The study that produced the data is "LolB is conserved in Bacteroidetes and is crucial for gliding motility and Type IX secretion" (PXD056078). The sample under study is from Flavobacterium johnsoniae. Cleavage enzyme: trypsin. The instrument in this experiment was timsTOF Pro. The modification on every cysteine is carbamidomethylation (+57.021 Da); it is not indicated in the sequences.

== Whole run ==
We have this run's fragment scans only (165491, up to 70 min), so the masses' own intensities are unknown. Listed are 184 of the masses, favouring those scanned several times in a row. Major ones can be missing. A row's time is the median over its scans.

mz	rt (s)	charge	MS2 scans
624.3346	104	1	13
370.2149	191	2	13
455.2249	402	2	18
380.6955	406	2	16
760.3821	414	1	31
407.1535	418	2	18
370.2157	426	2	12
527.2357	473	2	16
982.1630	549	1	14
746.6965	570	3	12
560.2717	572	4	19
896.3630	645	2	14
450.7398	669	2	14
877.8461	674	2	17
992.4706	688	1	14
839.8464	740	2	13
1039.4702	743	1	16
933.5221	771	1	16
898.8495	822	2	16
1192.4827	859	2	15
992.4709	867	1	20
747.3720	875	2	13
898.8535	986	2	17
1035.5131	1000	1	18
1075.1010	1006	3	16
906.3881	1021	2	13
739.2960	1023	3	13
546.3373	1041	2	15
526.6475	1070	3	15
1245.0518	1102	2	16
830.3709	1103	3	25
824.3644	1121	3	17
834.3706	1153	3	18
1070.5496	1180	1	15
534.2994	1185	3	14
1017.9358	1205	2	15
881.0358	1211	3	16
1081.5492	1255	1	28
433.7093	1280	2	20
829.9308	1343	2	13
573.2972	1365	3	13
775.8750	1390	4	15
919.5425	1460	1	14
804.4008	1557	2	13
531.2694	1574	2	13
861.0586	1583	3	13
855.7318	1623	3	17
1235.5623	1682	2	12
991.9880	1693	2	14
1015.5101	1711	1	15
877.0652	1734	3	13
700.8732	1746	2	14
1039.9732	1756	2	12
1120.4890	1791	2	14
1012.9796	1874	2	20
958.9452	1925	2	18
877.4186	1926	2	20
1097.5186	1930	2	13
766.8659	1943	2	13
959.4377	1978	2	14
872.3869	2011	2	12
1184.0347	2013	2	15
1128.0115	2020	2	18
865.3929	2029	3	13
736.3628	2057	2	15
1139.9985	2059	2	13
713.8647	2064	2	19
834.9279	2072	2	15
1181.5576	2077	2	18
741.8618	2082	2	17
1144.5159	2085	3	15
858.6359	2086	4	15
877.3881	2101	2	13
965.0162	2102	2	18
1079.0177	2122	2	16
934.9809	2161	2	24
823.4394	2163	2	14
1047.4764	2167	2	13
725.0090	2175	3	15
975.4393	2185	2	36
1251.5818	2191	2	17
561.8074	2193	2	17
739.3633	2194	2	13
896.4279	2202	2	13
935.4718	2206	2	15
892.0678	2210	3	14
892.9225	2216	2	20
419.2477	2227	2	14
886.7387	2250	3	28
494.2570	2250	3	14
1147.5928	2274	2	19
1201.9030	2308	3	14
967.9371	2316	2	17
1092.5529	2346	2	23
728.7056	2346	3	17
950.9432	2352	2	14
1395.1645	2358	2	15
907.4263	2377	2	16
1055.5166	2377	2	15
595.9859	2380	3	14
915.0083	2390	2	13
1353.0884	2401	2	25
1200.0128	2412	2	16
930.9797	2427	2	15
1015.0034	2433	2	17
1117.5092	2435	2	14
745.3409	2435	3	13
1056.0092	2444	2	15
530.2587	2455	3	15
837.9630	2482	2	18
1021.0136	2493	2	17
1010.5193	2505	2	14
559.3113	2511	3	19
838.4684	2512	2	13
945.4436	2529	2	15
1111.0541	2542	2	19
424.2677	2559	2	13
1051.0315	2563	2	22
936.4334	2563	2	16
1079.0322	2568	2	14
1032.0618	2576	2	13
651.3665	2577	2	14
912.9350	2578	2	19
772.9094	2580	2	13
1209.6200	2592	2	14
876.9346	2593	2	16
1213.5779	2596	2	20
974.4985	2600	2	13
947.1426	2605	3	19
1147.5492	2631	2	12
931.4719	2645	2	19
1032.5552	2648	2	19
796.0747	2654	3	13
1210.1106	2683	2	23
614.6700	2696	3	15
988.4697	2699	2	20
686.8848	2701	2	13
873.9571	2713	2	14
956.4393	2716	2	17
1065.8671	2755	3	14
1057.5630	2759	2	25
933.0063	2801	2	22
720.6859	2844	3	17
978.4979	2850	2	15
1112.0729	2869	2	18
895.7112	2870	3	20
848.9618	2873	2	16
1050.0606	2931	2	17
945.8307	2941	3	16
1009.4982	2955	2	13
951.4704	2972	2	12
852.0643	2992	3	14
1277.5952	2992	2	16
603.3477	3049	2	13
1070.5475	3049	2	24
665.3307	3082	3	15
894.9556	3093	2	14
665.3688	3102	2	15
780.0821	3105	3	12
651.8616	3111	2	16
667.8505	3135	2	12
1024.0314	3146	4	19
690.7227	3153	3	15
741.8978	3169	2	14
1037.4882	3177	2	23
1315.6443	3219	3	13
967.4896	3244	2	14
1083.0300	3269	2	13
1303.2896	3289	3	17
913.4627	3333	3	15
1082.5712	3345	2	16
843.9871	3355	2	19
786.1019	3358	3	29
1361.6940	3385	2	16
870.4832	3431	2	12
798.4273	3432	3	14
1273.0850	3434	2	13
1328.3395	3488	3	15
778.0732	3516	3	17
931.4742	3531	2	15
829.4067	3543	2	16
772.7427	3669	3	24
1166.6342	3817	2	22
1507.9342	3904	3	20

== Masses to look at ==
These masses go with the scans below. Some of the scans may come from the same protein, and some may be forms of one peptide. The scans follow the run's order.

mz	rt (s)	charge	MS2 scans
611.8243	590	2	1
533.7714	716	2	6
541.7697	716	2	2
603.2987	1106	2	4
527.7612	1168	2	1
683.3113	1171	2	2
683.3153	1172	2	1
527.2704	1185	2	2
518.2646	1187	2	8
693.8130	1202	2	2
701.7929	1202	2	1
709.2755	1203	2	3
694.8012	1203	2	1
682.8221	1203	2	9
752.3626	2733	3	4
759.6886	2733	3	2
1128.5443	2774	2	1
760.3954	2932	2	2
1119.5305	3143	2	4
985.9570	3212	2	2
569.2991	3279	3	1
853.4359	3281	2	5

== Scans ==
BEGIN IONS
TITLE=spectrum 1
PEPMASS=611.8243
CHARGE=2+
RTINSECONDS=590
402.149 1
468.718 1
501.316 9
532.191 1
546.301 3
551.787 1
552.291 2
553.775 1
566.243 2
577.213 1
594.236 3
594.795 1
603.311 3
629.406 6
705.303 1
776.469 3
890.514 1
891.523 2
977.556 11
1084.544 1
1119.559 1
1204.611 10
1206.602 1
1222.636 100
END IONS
Rank 1: MNSNFKPTKR
ID confidence: 0.99
From: TonB-dependent receptor, plug (Fjoh_0252, A5FND7)
Peaks accounted for: y4 = 501.316; y5 = 629.406; y6 = 776.469; y7 = 890.514; y8 = 977.556; y9 2+ = 546.301; b5 = 594.236; b5-NH3 = 577.213; b6-NH3 = 705.303; a5 = 566.243; precursor-NH3 2+ = 603.311; precursor = 1222.636

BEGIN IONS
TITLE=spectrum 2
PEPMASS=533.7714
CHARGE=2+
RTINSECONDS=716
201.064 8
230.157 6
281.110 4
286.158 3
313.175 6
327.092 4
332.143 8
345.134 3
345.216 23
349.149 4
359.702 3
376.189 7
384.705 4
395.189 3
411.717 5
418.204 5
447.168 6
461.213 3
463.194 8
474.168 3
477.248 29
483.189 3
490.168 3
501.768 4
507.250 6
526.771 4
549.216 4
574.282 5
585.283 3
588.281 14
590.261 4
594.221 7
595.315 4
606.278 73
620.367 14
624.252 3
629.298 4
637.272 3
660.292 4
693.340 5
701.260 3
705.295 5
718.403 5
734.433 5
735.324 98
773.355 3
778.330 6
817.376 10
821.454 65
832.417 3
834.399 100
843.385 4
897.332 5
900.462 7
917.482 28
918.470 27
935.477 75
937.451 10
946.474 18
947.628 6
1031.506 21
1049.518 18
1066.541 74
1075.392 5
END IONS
Compared with scan 1, the neutral mass is about 156.11 Da lighter. Shifted by that mass: scan 1's y4 to 345.216 (y3 here), y6 to 620.367 (y5 here), y8 to 821.454 (y7 here).
Rank 1: MNSNFKPTK
ID confidence: 0.98
From: TonB-dependent receptor, plug (Fjoh_0252, A5FND7)
Peaks accounted for: y3 = 345.216; y5 = 620.367; y6 = 734.433; y7 = 821.454; y8 = 935.477; b4 = 447.168; y8-H2O = 917.482; y8-NH3 = 918.470; b6-NH3 = 705.295; precursor = 1066.541; int(SNF) = 349.149; int(NSNF) = 463.194; int(SNFK) = 477.248

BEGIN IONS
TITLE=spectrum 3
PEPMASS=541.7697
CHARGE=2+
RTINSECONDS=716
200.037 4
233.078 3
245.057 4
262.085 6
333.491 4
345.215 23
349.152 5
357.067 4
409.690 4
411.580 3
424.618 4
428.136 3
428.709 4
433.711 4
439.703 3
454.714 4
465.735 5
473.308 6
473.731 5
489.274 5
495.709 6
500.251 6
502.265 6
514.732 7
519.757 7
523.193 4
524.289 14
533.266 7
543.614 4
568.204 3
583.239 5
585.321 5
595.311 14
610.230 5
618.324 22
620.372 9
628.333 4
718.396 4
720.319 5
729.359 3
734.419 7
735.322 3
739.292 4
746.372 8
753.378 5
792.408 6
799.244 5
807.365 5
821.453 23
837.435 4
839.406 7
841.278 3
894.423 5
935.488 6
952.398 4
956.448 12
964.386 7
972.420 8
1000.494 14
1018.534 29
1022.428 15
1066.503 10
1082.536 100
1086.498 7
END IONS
Against scan 2, this peptide measures about 16.00 Da heavier. Recurring here: that scan's y3, y5, y6, y7 and y8.
Rank 1: M(ox)NSNFKPTK
ID confidence: 0.99
From: TonB-dependent receptor, plug (Fjoh_0252, A5FND7)
Peaks accounted for: y3 = 345.215; y4 = 473.308; y5 = 620.372; y6 = 734.419; y7 = 821.453; y8 = 935.488; b2 = 262.085; b5 = 610.230; b2-NH3 = 245.057; b6-H2O = 720.319; precursor = 1082.536

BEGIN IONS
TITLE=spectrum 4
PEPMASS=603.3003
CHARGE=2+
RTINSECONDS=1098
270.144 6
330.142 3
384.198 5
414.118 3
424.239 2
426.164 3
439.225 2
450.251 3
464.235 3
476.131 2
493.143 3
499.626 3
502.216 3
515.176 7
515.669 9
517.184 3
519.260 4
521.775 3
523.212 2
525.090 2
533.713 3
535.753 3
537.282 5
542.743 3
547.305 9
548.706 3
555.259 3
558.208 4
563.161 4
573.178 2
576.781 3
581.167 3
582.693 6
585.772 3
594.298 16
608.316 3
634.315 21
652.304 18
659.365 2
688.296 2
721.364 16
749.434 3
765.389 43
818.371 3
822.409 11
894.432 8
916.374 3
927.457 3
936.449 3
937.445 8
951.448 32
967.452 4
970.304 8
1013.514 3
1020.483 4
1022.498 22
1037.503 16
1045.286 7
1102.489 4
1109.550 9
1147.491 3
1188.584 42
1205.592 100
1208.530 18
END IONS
Rank 1: PATNTSSPFQR
ID confidence: 0.99
From: TonB-dependent receptor, plug (Fjoh_0252, A5FND7)
Peaks accounted for: y3 = 450.251; y4 = 547.305; y6 = 721.364; y7 = 822.409; y8 = 936.449; y9 = 1037.503; y9 2+ = 519.260; b3 = 270.144; y9-NH3 = 1020.483; precursor-H2O 2+ = 594.298; precursor = 1205.592

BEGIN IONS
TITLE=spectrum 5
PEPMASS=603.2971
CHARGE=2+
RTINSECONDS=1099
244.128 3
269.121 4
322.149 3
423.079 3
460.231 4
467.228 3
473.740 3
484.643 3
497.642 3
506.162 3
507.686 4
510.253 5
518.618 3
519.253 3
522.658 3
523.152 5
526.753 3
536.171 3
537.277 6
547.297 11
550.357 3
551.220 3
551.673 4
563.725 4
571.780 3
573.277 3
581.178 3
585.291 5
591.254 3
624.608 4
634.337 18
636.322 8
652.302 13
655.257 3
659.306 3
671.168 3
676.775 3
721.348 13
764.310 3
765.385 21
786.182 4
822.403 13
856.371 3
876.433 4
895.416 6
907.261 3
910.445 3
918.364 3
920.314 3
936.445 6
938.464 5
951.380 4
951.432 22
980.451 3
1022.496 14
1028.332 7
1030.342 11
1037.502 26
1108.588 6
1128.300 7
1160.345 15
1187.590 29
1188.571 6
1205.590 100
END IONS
Same precursor as scan 4 and at about the same time. Recurring here: scan 4's y4, y7, y8, y9 and y9 2+.
Rank 1: PATNTSSPFQR
ID confidence: 0.99
From: TonB-dependent receptor, plug (Fjoh_0252, A5FND7)
Peaks accounted for: y4 = 547.297; y5 = 634.337; y7 = 822.403; y8 = 936.445; y9 = 1037.502; y9 2+ = 519.253; b7 = 659.306; y9-H2O 2+ = 510.253; b5-H2O = 467.228; precursor = 1205.590

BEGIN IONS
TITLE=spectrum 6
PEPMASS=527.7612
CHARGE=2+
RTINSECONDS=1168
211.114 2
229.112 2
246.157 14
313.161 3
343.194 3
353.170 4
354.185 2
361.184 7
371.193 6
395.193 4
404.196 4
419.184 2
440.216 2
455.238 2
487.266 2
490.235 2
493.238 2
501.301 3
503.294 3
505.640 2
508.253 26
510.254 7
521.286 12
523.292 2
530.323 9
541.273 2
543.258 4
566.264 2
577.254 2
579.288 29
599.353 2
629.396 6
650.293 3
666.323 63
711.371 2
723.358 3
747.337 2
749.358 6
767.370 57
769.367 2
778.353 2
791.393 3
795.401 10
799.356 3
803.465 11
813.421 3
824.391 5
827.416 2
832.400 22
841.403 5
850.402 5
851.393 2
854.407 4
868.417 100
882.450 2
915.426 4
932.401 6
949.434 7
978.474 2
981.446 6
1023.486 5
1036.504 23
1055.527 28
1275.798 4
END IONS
Rank 1: SVTTSAFN(deam)AR
ID confidence: 0.99
From: TonB-dependent receptor, plug (Fjoh_0252, A5FND7)
Peaks accounted for: y2 = 246.157; y3 = 361.184; y4 = 508.253; y5 = 579.288; y6 = 666.323; y7 = 767.370; y8 = 868.417; y7-H2O = 749.358; y8-H2O = 850.402; y8-NH3 = 851.393; b4-H2O = 371.193

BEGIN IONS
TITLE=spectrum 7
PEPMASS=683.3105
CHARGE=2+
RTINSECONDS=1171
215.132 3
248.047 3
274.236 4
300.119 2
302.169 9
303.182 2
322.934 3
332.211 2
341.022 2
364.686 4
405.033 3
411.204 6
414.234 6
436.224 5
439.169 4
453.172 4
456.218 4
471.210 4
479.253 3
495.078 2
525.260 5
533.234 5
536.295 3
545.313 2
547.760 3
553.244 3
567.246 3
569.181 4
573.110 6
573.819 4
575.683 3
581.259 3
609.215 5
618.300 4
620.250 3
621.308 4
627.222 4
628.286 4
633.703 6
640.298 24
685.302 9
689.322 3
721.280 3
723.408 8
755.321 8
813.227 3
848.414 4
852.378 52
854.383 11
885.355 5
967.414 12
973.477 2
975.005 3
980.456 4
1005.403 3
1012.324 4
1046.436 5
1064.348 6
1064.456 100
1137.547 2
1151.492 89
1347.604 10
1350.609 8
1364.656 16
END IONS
Rank 1: TLSPDPN(deam)DASGYK
ID confidence: 0.99
From: TonB-dependent receptor, plug (Fjoh_0252, A5FND7)
Peaks accounted for: y5 = 525.260; y6 = 640.298; y7 = 755.321; y8 = 852.378; y9 = 967.414; y10 = 1064.456; y11 = 1151.492; b3 = 302.169; y4-H2O = 436.224; y10-H2O = 1046.436; y11-H2O 2+ = 567.246; int(SPD) = 300.119

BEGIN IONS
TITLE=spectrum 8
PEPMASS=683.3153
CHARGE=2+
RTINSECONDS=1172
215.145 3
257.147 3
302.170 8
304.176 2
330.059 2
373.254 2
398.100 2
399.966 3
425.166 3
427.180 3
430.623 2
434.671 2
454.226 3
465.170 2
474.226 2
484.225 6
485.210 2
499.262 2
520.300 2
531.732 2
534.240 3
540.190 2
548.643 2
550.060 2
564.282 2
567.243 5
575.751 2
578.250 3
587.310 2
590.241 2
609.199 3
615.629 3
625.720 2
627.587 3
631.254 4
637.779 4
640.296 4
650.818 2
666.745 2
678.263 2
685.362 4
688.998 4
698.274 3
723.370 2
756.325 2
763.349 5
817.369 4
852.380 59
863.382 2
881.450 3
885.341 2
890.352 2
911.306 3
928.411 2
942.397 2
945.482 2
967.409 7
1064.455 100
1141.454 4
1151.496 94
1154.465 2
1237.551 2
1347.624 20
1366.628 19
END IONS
Same precursor as scan 7 and at about the same time. The peaks in common include scan 7's b3, y6, y8, y9, y10 and y11.
Rank 1: TLSPDPN(deam)DASGYK
ID confidence: 0.95
From: TonB-dependent receptor, plug (Fjoh_0252, A5FND7)
Peaks accounted for: y4 = 454.226; y6 = 640.296; y8 = 852.380; y9 = 967.409; y10 = 1064.455; y11 = 1151.496; b3 = 302.170; y11-H2O 2+ = 567.243; int(PDPN(deam)) = 425.166

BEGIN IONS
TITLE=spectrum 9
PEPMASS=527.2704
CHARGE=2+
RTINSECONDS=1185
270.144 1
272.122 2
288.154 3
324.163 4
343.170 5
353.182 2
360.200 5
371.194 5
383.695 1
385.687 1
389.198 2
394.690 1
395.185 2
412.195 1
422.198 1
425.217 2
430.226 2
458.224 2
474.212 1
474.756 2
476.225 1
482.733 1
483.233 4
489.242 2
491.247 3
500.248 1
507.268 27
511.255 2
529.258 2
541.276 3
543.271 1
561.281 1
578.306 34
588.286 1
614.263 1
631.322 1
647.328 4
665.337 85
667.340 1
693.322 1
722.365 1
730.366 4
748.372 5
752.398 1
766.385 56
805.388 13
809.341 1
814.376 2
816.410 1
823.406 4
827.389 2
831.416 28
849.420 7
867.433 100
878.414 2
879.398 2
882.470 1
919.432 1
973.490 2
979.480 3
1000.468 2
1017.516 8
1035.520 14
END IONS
Compared with scan 6, the neutral mass is about 0.98 Da lighter. Moved by the same mass: scan 6's y3 to 360.200, y4 to 507.268, y5 to 578.306, y6 to 665.337, y7 to 766.385.
Rank 1: SVTTSAFNAR
ID confidence: 0.99
From: TonB-dependent receptor, plug (Fjoh_0252, A5FND7)
Peaks accounted for: y3 = 360.200; y4 = 507.268; y5 = 578.306; y6 = 665.337; y7 = 766.385; y7 2+ = 383.695; y8 = 867.433; b3 = 288.154; y3-NH3 = 343.170; y5-NH3 = 561.281; y6-H2O = 647.328; y6-H2O 2+ = 324.163; y7-H2O = 748.372; y8-H2O = 849.420; y8-H2O 2+ = 425.217; b3-H2O = 270.144; b4-H2O = 371.194; b5-H2O = 458.224; b6-H2O = 529.258

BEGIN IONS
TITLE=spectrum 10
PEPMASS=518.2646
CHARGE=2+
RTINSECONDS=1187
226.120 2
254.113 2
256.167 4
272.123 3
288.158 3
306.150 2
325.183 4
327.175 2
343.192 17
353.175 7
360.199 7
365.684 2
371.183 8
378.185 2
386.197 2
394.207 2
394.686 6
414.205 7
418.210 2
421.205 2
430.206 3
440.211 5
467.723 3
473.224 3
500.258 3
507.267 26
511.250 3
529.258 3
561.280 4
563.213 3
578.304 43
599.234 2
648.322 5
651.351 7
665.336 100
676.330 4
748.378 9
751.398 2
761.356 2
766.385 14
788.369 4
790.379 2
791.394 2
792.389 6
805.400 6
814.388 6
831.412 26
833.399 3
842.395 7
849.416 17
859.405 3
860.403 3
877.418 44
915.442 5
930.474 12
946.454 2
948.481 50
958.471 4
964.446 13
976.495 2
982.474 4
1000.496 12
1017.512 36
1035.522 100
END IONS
Against scan 9, this peptide measures about 18.01 Da lighter. The peaks in common include scan 9's y3, y4, y5, y6 and y7. Moved by the same mass: that scan's y8 to 849.416.
Rank 1: SVT(-h2o)TSAFNAR
ID confidence: 0.85
Could also be: SVTT(-h2o)SAFNAR 0.05
Too few site-determining ions to place the modification firmly.
From: TonB-dependent receptor, plug (Fjoh_0252, A5FND7)
Peaks accounted for (best match): y3 = 360.199; y4 = 507.267; y5 = 578.304; y6 = 665.336; y7 = 766.385; y8 = 849.416; y9 = 948.481; b6 = 529.258; b7 = 676.330; b8 = 790.379; y5-NH3 = 561.280; y7-H2O = 748.378; y8-H2O = 831.412; y9-H2O = 930.474; b5-H2O = 440.211; b6-H2O = 511.250; precursor = 1035.522; int(T(-h2o)TS-H2O) = 254.113; int(T(-h2o)TS) = 272.123

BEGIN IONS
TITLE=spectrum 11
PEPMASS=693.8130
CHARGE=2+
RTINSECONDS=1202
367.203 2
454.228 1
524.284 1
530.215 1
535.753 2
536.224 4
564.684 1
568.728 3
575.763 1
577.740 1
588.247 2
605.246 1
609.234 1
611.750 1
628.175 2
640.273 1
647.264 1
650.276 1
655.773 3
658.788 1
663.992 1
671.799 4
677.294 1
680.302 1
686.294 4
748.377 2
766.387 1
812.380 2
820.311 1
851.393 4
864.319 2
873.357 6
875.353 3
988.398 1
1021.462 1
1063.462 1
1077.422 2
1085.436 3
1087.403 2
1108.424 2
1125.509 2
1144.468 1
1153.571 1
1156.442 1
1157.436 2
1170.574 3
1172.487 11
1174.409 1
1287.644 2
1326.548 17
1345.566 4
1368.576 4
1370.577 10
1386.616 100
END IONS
Rank 1: TLSPDPNDASGYK with a sodium ion in place of a proton (+21.982 Da); the site is not settled
ID confidence: 0.40
Could also be: something unlisted 0.60
From: TonB-dependent receptor, plug (Fjoh_0252, A5FND7), if the peptide is right
Peaks accounted for: y3 = 367.203; y4 = 454.228; y8 = 851.393; y9 = 988.398; y10 = 1085.436; y11 = 1172.487; b5 = 536.224; y11-H2O 2+ = 577.740; precursor = 1386.616

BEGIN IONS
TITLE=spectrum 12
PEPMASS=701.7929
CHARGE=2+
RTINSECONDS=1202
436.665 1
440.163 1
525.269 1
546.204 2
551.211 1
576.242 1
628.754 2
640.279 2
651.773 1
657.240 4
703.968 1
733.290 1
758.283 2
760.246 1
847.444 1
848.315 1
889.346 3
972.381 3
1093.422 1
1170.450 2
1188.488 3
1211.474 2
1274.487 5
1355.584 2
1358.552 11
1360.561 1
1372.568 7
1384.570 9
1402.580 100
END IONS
Rank 1: TLSPDPNDASGYK + a calcium ion in place of two protons (+37.947 Da) (site open)
ID confidence: 0.40
Could also be: something unlisted 0.60
From: TonB-dependent receptor, plug (Fjoh_0252, A5FND7), if the peptide is right
Peaks accounted for: y5 = 525.269; y10 2+ = 551.211; b11 = 1093.422; y11-H2O = 1170.450; precursor = 1402.580

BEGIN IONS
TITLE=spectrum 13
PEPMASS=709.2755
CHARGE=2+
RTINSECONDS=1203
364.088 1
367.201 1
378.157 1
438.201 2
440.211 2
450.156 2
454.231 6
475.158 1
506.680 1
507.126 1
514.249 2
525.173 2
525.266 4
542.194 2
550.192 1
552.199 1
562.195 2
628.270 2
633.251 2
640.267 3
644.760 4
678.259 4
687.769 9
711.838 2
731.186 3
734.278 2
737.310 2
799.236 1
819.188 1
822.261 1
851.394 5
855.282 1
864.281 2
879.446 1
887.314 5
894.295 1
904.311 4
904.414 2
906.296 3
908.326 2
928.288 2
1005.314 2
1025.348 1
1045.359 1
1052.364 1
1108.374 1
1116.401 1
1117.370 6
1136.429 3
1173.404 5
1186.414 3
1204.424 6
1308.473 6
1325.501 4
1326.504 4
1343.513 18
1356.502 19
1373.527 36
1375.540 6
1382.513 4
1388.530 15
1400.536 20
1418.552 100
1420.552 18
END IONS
Rank 1: TLSPDPNDASGYK plus an iron(III) ion in place of three protons (+52.911 Da), site not determined
ID confidence: 0.40
Could also be: something unlisted 0.60
From: TonB-dependent receptor, plug (Fjoh_0252, A5FND7), if the peptide is right
Peaks accounted for: y3 = 367.201; y4 = 454.231; y5 = 525.266; y8 = 904.311; y10 = 1116.401; b5 = 514.249; b11 = 1108.374

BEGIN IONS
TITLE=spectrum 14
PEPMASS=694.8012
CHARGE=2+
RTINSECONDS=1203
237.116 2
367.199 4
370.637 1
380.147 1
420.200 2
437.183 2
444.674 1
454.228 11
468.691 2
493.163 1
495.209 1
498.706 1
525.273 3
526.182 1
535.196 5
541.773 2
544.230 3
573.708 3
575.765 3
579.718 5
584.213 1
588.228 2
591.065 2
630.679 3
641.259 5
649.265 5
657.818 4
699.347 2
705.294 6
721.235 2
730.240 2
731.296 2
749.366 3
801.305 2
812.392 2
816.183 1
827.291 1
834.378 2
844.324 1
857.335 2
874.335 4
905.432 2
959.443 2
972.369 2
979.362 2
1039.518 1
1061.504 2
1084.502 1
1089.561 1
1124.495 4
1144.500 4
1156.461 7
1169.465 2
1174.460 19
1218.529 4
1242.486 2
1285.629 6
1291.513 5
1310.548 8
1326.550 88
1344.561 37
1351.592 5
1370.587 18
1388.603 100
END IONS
Rank 1: TLSPDPNDASGYK with an aluminium ion in place of three protons (+23.958 Da); the site is not settled
ID confidence: 0.40
Could also be: something unlisted 0.60
From: TonB-dependent receptor, plug (Fjoh_0252, A5FND7), if the peptide is right
Peaks accounted for: y3 = 367.199; y4 = 454.228; y5 = 525.273; y11 = 1174.460; b12 = 1242.486; y8-NH3 = 834.378; y9-H2O = 972.369; y11-H2O = 1156.461; b7-H2O = 731.296

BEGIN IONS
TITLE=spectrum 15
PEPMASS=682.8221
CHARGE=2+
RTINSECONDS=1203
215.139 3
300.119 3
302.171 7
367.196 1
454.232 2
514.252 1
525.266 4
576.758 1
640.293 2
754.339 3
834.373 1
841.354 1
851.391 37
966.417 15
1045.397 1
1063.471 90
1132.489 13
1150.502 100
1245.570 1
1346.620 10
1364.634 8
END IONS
Relative to scan 7, the neutral mass is about 0.98 Da lighter. Recurring here: that scan's b3, y5 and y6. Shifted by that mass: that scan's y7 to 754.339, y8 to 851.391, y9 to 966.417, y10 to 1063.471, y11 to 1150.502.
Rank 1: TLSPDPNDASGYK
ID confidence: 0.99
From: TonB-dependent receptor, plug (Fjoh_0252, A5FND7)
Peaks accounted for: y3 = 367.196; y4 = 454.232; y5 = 525.266; y6 = 640.293; y7 = 754.339; y8 = 851.391; y9 = 966.417; y10 = 1063.471; y11 = 1150.502; b2 = 215.139; b3 = 302.171; b5 = 514.252; y11-H2O = 1132.489; y12-H2O = 1245.570; precursor = 1364.634; int(SPD) = 300.119

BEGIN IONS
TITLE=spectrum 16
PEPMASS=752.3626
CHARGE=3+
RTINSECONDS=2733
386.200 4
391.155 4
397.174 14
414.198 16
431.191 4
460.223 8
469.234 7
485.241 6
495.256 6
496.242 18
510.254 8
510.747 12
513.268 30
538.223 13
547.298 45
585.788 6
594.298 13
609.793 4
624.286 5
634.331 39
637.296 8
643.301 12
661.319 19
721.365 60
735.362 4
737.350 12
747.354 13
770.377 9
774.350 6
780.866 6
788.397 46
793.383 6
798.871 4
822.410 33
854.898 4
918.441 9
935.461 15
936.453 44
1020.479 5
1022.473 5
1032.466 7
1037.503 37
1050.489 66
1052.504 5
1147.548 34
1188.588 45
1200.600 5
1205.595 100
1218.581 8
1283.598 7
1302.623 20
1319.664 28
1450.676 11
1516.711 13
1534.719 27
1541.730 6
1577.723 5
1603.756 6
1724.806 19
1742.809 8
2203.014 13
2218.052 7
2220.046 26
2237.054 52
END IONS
Relative to scan 4, this peptide measures about 1049.48 Da heavier. Shared peaks include scan 4's y4, y6, y7, y8 and y9.
Rank 1: QEGVVFQFDPATNTSSPFQR
ID confidence: 0.99
From: TonB-dependent receptor, plug (Fjoh_0252, A5FND7)
Peaks accounted for: y4 = 547.298; y5 = 634.331; y6 = 721.365; y7 = 822.410; y8 = 936.453; y9 = 1037.503; y11 = 1205.595; y15 = 1742.809; b4 = 414.198; b5 = 513.268; b7 = 788.397; b8 = 935.461; b9 = 1050.489; b10 = 1147.548; b11 = 1218.581; b14 = 1534.719; y8-NH3 2+ = 460.223; y9-NH3 = 1020.479; y9-H2O 2+ = 510.254; y9-NH3 2+ = 510.747; y11-H2O 2+ = 594.298; y13-NH3 = 1450.676; y14-H2O = 1577.723; y15-H2O = 1724.806; b4-NH3 = 397.174; b5-H2O = 495.256; b5-NH3 = 496.242; b7-H2O = 770.377; b8-NH3 = 918.441; b14-H2O = 1516.711; b15-H2O = 1603.756; int(FDPA) = 431.191

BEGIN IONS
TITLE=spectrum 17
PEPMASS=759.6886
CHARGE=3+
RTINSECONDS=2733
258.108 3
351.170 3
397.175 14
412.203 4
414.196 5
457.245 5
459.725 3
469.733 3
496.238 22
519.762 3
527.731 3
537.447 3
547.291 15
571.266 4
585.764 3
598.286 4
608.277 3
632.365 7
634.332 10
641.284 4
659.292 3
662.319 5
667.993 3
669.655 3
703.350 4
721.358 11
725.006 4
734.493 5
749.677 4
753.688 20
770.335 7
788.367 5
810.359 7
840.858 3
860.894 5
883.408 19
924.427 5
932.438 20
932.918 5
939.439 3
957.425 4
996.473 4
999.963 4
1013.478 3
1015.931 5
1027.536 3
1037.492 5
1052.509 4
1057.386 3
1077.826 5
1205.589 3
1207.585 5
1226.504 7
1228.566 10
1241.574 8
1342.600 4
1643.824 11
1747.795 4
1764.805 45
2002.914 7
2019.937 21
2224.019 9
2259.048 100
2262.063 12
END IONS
Rank 1: QEGVVFQFDPATNTSSPFQR plus a sodium ion in place of a proton (+21.982 Da), site not determined
ID confidence: 0.40
Could also be: something unlisted 0.60
From: TonB-dependent receptor, plug (Fjoh_0252, A5FND7), if the peptide is right
Peaks accounted for: y4 = 547.291; y5 = 634.332; y6 = 721.358; y9 = 1037.492; y11 = 1205.589; y12 = 1342.600; y15 = 1764.805; y16 2+ = 932.438; y18 = 2019.937; b2 = 258.108; b4 = 414.196; y6-H2O = 703.350; y8-H2O 2+ = 459.725; y15-NH3 = 1747.795; y18-NH3 = 2002.914; b4-NH3 = 397.175; b5-NH3 = 496.238; precursor-H2O 3+ = 753.688

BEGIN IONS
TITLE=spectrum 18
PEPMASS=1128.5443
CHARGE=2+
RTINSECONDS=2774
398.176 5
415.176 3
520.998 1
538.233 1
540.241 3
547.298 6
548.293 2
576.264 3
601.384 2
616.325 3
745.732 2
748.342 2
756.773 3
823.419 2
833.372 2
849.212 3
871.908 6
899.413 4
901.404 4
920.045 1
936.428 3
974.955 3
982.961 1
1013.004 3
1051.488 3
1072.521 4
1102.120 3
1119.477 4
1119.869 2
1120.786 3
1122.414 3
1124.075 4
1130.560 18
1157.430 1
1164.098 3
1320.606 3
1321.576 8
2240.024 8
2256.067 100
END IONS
Rank 1: Q(deam)EGVVFQFDPATNTSSPFQR
ID confidence: 0.40
Could also be: QEGVVFQFDPATNTSSPFQR selected as M+1 0.25; something unlisted 0.35
A deamidated peptide is hard to tell from a heavier isotope of the unmodified one.
From: TonB-dependent receptor, plug (Fjoh_0252, A5FND7), if the peptide is right
Peaks accounted for (best match): y4 = 547.298; y15 2+ = 871.908; b4 = 415.176; b8 = 936.428; b9 = 1051.488; b12 = 1320.606; y5-H2O = 616.325

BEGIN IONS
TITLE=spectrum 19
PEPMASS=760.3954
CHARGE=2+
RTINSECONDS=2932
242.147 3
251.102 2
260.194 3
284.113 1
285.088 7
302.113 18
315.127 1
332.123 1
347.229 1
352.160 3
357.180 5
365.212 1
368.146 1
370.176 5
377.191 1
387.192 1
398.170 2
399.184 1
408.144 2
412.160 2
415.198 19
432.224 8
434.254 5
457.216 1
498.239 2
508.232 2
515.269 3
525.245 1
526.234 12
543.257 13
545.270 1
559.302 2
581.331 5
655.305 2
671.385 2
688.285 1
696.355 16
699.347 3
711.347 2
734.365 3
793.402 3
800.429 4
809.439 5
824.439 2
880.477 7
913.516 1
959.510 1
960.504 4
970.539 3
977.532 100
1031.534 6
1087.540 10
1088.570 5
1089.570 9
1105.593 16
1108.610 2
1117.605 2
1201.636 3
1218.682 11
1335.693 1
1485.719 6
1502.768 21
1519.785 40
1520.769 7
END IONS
Rank 1: WDIQPAIDFSSIK
ID confidence: 0.99
From: TonB-dependent receptor, plug (Fjoh_0252, A5FND7)
Peaks accounted for: y2 = 260.194; y3 = 347.229; y4 = 434.254; y5 = 581.331; y6 = 696.355; y7 = 809.439; y8 = 880.477; y9 = 977.532; y10 = 1105.593; y11 = 1218.682; b2 = 302.113; b3 = 415.198; b4 = 543.257; b6 = 711.347; b7 = 824.439; y8-NH3 2+ = 432.224; y9-H2O = 959.510; y9-NH3 = 960.504; y10-NH3 = 1088.570; y11-NH3 = 1201.636; b4-H2O = 525.245; b4-NH3 = 526.234; precursor = 1519.785; int(DIQ) = 357.180

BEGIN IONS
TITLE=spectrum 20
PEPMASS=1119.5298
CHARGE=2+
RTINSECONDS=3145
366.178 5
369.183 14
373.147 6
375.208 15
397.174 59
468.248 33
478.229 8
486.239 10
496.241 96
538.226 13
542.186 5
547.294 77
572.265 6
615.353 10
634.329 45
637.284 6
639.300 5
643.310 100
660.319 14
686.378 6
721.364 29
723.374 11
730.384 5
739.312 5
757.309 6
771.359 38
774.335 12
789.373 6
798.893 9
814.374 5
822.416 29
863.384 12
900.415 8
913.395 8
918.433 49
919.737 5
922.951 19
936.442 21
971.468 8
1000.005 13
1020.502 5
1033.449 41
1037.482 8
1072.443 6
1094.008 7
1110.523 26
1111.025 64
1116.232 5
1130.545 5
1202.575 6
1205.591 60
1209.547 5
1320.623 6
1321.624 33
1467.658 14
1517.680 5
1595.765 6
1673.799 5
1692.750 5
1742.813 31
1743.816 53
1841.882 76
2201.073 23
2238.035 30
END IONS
Relative to scan 16, the neutral mass is about 17.02 Da lighter. Shared peaks include that scan's y4, y5, y6, y7, y8, y9, y11 and y15. Shifted by that mass: scan 16's b4 to 397.174, b5 to 496.241, b7 to 771.359, b8 to 918.433, b9 to 1033.449.
Rank 1: (pyro)-QEGVVFQFDPATNTSSPFQR
ID confidence: 0.99
From: TonB-dependent receptor, plug (Fjoh_0252, A5FND7)
Peaks accounted for: y4 = 547.294; y5 = 634.329; y6 = 721.364; y7 = 822.416; y8 = 936.442; y9 = 1037.482; y11 = 1205.591; y12 = 1320.623; y13 = 1467.658; y14 = 1595.765; y15 = 1742.813; y16 = 1841.882; b4 = 397.174; b5 = 496.241; b6 = 643.310; b7 = 771.359; b8 = 918.433; b9 = 1033.449; b14 = 1517.680; y14-H2O 2+ = 789.373; y15-NH3 2+ = 863.384; b5-H2O = 478.229; b8-H2O = 900.415; a5 = 468.248; precursor-H2O 2+ = 1110.523; precursor-NH3 2+ = 1111.025; precursor = 2238.035; int(FQFD) = 538.226; int(PATNTS) = 572.265; y15 13C = 1743.816

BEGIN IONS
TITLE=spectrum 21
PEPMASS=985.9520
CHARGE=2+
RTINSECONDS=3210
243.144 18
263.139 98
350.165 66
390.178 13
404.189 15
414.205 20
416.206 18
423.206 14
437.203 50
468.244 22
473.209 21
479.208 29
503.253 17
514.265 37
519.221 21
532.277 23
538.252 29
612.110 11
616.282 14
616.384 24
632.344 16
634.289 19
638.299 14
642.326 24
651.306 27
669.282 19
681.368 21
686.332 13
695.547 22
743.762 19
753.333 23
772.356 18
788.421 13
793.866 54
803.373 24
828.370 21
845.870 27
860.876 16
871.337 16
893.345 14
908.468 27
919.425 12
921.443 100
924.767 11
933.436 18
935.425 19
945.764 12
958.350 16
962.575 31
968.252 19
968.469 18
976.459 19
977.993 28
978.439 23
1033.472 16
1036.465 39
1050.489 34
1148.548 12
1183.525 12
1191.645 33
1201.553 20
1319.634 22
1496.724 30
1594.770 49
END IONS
Against scan 16, this peptide measures about 284.18 Da lighter. The peaks in common include scan 16's b4 and b9. Shifted by that mass: scan 16's y9 to 753.333 (y7 here).
Rank 1: QEGVVFQFDPATNTSSPF
ID confidence: 0.99
From: TonB-dependent receptor, plug (Fjoh_0252, A5FND7)
Peaks accounted for: y2 = 263.139; y3 = 350.165; y4 = 437.203; y5 = 538.252; y7 = 753.333; y9 = 921.443; y10 = 1036.465; y11 = 1183.525; b4 = 414.205; b9 = 1050.489; b12 = 1319.634; y6-H2O = 634.289; b6-H2O = 642.326; b9-NH3 = 1033.472; b11-NH3 = 1201.553; int(FQF) = 423.206

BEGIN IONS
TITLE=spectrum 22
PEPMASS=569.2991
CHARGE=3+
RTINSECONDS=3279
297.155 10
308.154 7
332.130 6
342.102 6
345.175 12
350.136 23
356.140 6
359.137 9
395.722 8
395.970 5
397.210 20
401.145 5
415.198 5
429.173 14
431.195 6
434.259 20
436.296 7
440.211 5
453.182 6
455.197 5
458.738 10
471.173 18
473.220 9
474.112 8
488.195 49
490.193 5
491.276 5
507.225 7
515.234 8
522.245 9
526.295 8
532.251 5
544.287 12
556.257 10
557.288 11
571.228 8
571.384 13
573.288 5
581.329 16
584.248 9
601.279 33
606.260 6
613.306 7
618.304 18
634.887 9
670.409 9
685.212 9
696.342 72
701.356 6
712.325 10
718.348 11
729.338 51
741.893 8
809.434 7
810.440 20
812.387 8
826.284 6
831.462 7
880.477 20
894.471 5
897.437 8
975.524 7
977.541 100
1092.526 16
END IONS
Compared with scan 19, this peptide measures about 186.10 Da heavier. Recurring here: scan 19's y4, y5, y7, y8 and y9. Shifted by that mass: scan 19's b6 to 897.437 (b7 here).
Rank 1: WWDIQPAIDFSSIK
ID confidence: 0.90
From: TonB-dependent receptor, plug (Fjoh_0252, A5FND7)
Peaks accounted for: y4 = 434.259; y5 = 581.329; y7 = 809.434; y8 = 880.477; y9 = 977.541; b3 = 488.195; b4 = 601.279; b5 = 729.338; b7 = 897.437; y10-H2O 2+ = 544.287; a2 = 345.175; a4 = 573.288; int(QPA) = 297.155; int(DFS) = 350.136; int(PAID) = 397.210; int(WDI) = 415.198

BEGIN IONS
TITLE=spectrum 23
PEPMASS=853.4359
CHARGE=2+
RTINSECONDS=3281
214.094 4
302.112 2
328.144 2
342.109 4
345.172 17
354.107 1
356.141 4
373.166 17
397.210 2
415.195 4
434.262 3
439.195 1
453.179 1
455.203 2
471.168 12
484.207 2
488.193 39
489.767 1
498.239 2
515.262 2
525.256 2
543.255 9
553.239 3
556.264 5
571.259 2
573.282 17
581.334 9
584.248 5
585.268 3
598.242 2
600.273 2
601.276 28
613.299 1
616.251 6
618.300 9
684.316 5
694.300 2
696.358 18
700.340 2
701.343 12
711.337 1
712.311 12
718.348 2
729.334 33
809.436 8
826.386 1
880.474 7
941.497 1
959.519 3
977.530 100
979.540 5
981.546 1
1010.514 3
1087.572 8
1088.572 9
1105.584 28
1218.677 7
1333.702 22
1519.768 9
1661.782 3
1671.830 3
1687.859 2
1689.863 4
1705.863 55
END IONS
The same neutral mass as scan 22, at another charge and at about the same time. Shared peaks include scan 22's b3, b4, b5, y4, y5, y7, y8 and y9.
Rank 1: WWDIQPAIDFSSIK
ID confidence: 0.99
From: TonB-dependent receptor, plug (Fjoh_0252, A5FND7)
Peaks accounted for: y4 = 434.262; y5 = 581.334; y6 = 696.358; y7 = 809.436; y8 = 880.474; y9 = 977.530; y10 = 1105.584; y11 = 1218.677; y12 = 1333.702; y13 = 1519.768; b2 = 373.166; b3 = 488.193; b4 = 601.276; b5 = 729.334; b6 = 826.386; b8 = 1010.514; y9-H2O = 959.519; y10-H2O = 1087.572; y10-NH3 = 1088.572; b5-H2O = 711.337; b5-NH3 = 712.311; a2 = 345.172; a4 = 573.282; a5 = 701.343; precursor = 1705.863; int(WD) = 302.112; int(PAID) = 397.210; int(WDI) = 415.195; int(WDIQ) = 543.255

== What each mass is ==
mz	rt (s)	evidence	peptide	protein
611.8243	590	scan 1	MNSNFKPTKR	TonB-dependent receptor, plug (A5FND7)
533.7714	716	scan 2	MNSNFKPTK	TonB-dependent receptor, plug (A5FND7)
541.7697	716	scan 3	M(ox)NSNFKPTK	TonB-dependent receptor, plug (A5FND7)
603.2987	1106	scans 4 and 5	PATNTSSPFQR	TonB-dependent receptor, plug (A5FND7)
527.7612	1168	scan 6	SVTTSAFN(deam)AR	TonB-dependent receptor, plug (A5FND7)
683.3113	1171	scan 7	TLSPDPN(deam)DASGYK	TonB-dependent receptor, plug (A5FND7)
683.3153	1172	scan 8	TLSPDPN(deam)DASGYK	TonB-dependent receptor, plug (A5FND7)
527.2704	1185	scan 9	SVTTSAFNAR	TonB-dependent receptor, plug (A5FND7)
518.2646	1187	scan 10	SVT(-h2o)TSAFNAR (site uncertain)	TonB-dependent receptor, plug (A5FND7)
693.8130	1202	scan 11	TLSPDPNDASGYK plus a sodium ion in place of a proton (+21.982 Da), site not determined (only a guess)	TonB-dependent receptor, plug (A5FND7), if the peptide is right
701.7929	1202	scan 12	TLSPDPNDASGYK with a calcium ion in place of two protons (+37.947 Da) (unlocalised) (only a guess)	TonB-dependent receptor, plug (A5FND7), if the peptide is right
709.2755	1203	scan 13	TLSPDPNDASGYK plus an iron(III) ion in place of three protons (+52.911 Da), site not determined (only a guess)	TonB-dependent receptor, plug (A5FND7), if the peptide is right
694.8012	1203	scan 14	TLSPDPNDASGYK + an aluminium ion in place of three protons (+23.958 Da) (site open) (only a guess)	TonB-dependent receptor, plug (A5FND7), if the peptide is right
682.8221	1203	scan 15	TLSPDPNDASGYK	TonB-dependent receptor, plug (A5FND7)
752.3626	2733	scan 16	QEGVVFQFDPATNTSSPFQR	TonB-dependent receptor, plug (A5FND7)
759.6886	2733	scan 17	QEGVVFQFDPATNTSSPFQR with a sodium ion in place of a proton (+21.982 Da); the site is not settled (only a guess)	TonB-dependent receptor, plug (A5FND7), if the peptide is right
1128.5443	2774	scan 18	Q(deam)EGVVFQFDPATNTSSPFQR (only a guess)	TonB-dependent receptor, plug (A5FND7), if the peptide is right
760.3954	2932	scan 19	WDIQPAIDFSSIK	TonB-dependent receptor, plug (A5FND7)
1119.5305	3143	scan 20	(pyro)-QEGVVFQFDPATNTSSPFQR	TonB-dependent receptor, plug (A5FND7)
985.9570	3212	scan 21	QEGVVFQFDPATNTSSPF	TonB-dependent receptor, plug (A5FND7)
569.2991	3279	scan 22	WWDIQPAIDFSSIK	TonB-dependent receptor, plug (A5FND7)
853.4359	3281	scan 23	WWDIQPAIDFSSIK	TonB-dependent receptor, plug (A5FND7)

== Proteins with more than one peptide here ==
- Scans 1, 2, 3, 4, 5, 6, 7, 8, 9, 10, 15, 16, 19, 20, 21, 22 and 23: 9 peptides of TonB-dependent receptor, plug (Fjoh_0252, A5FND7). These scans cover residues 605-617 and 644-697 of its 805 residues. Scans 11, 12, 13, 14, 17 and 18 may belong here too.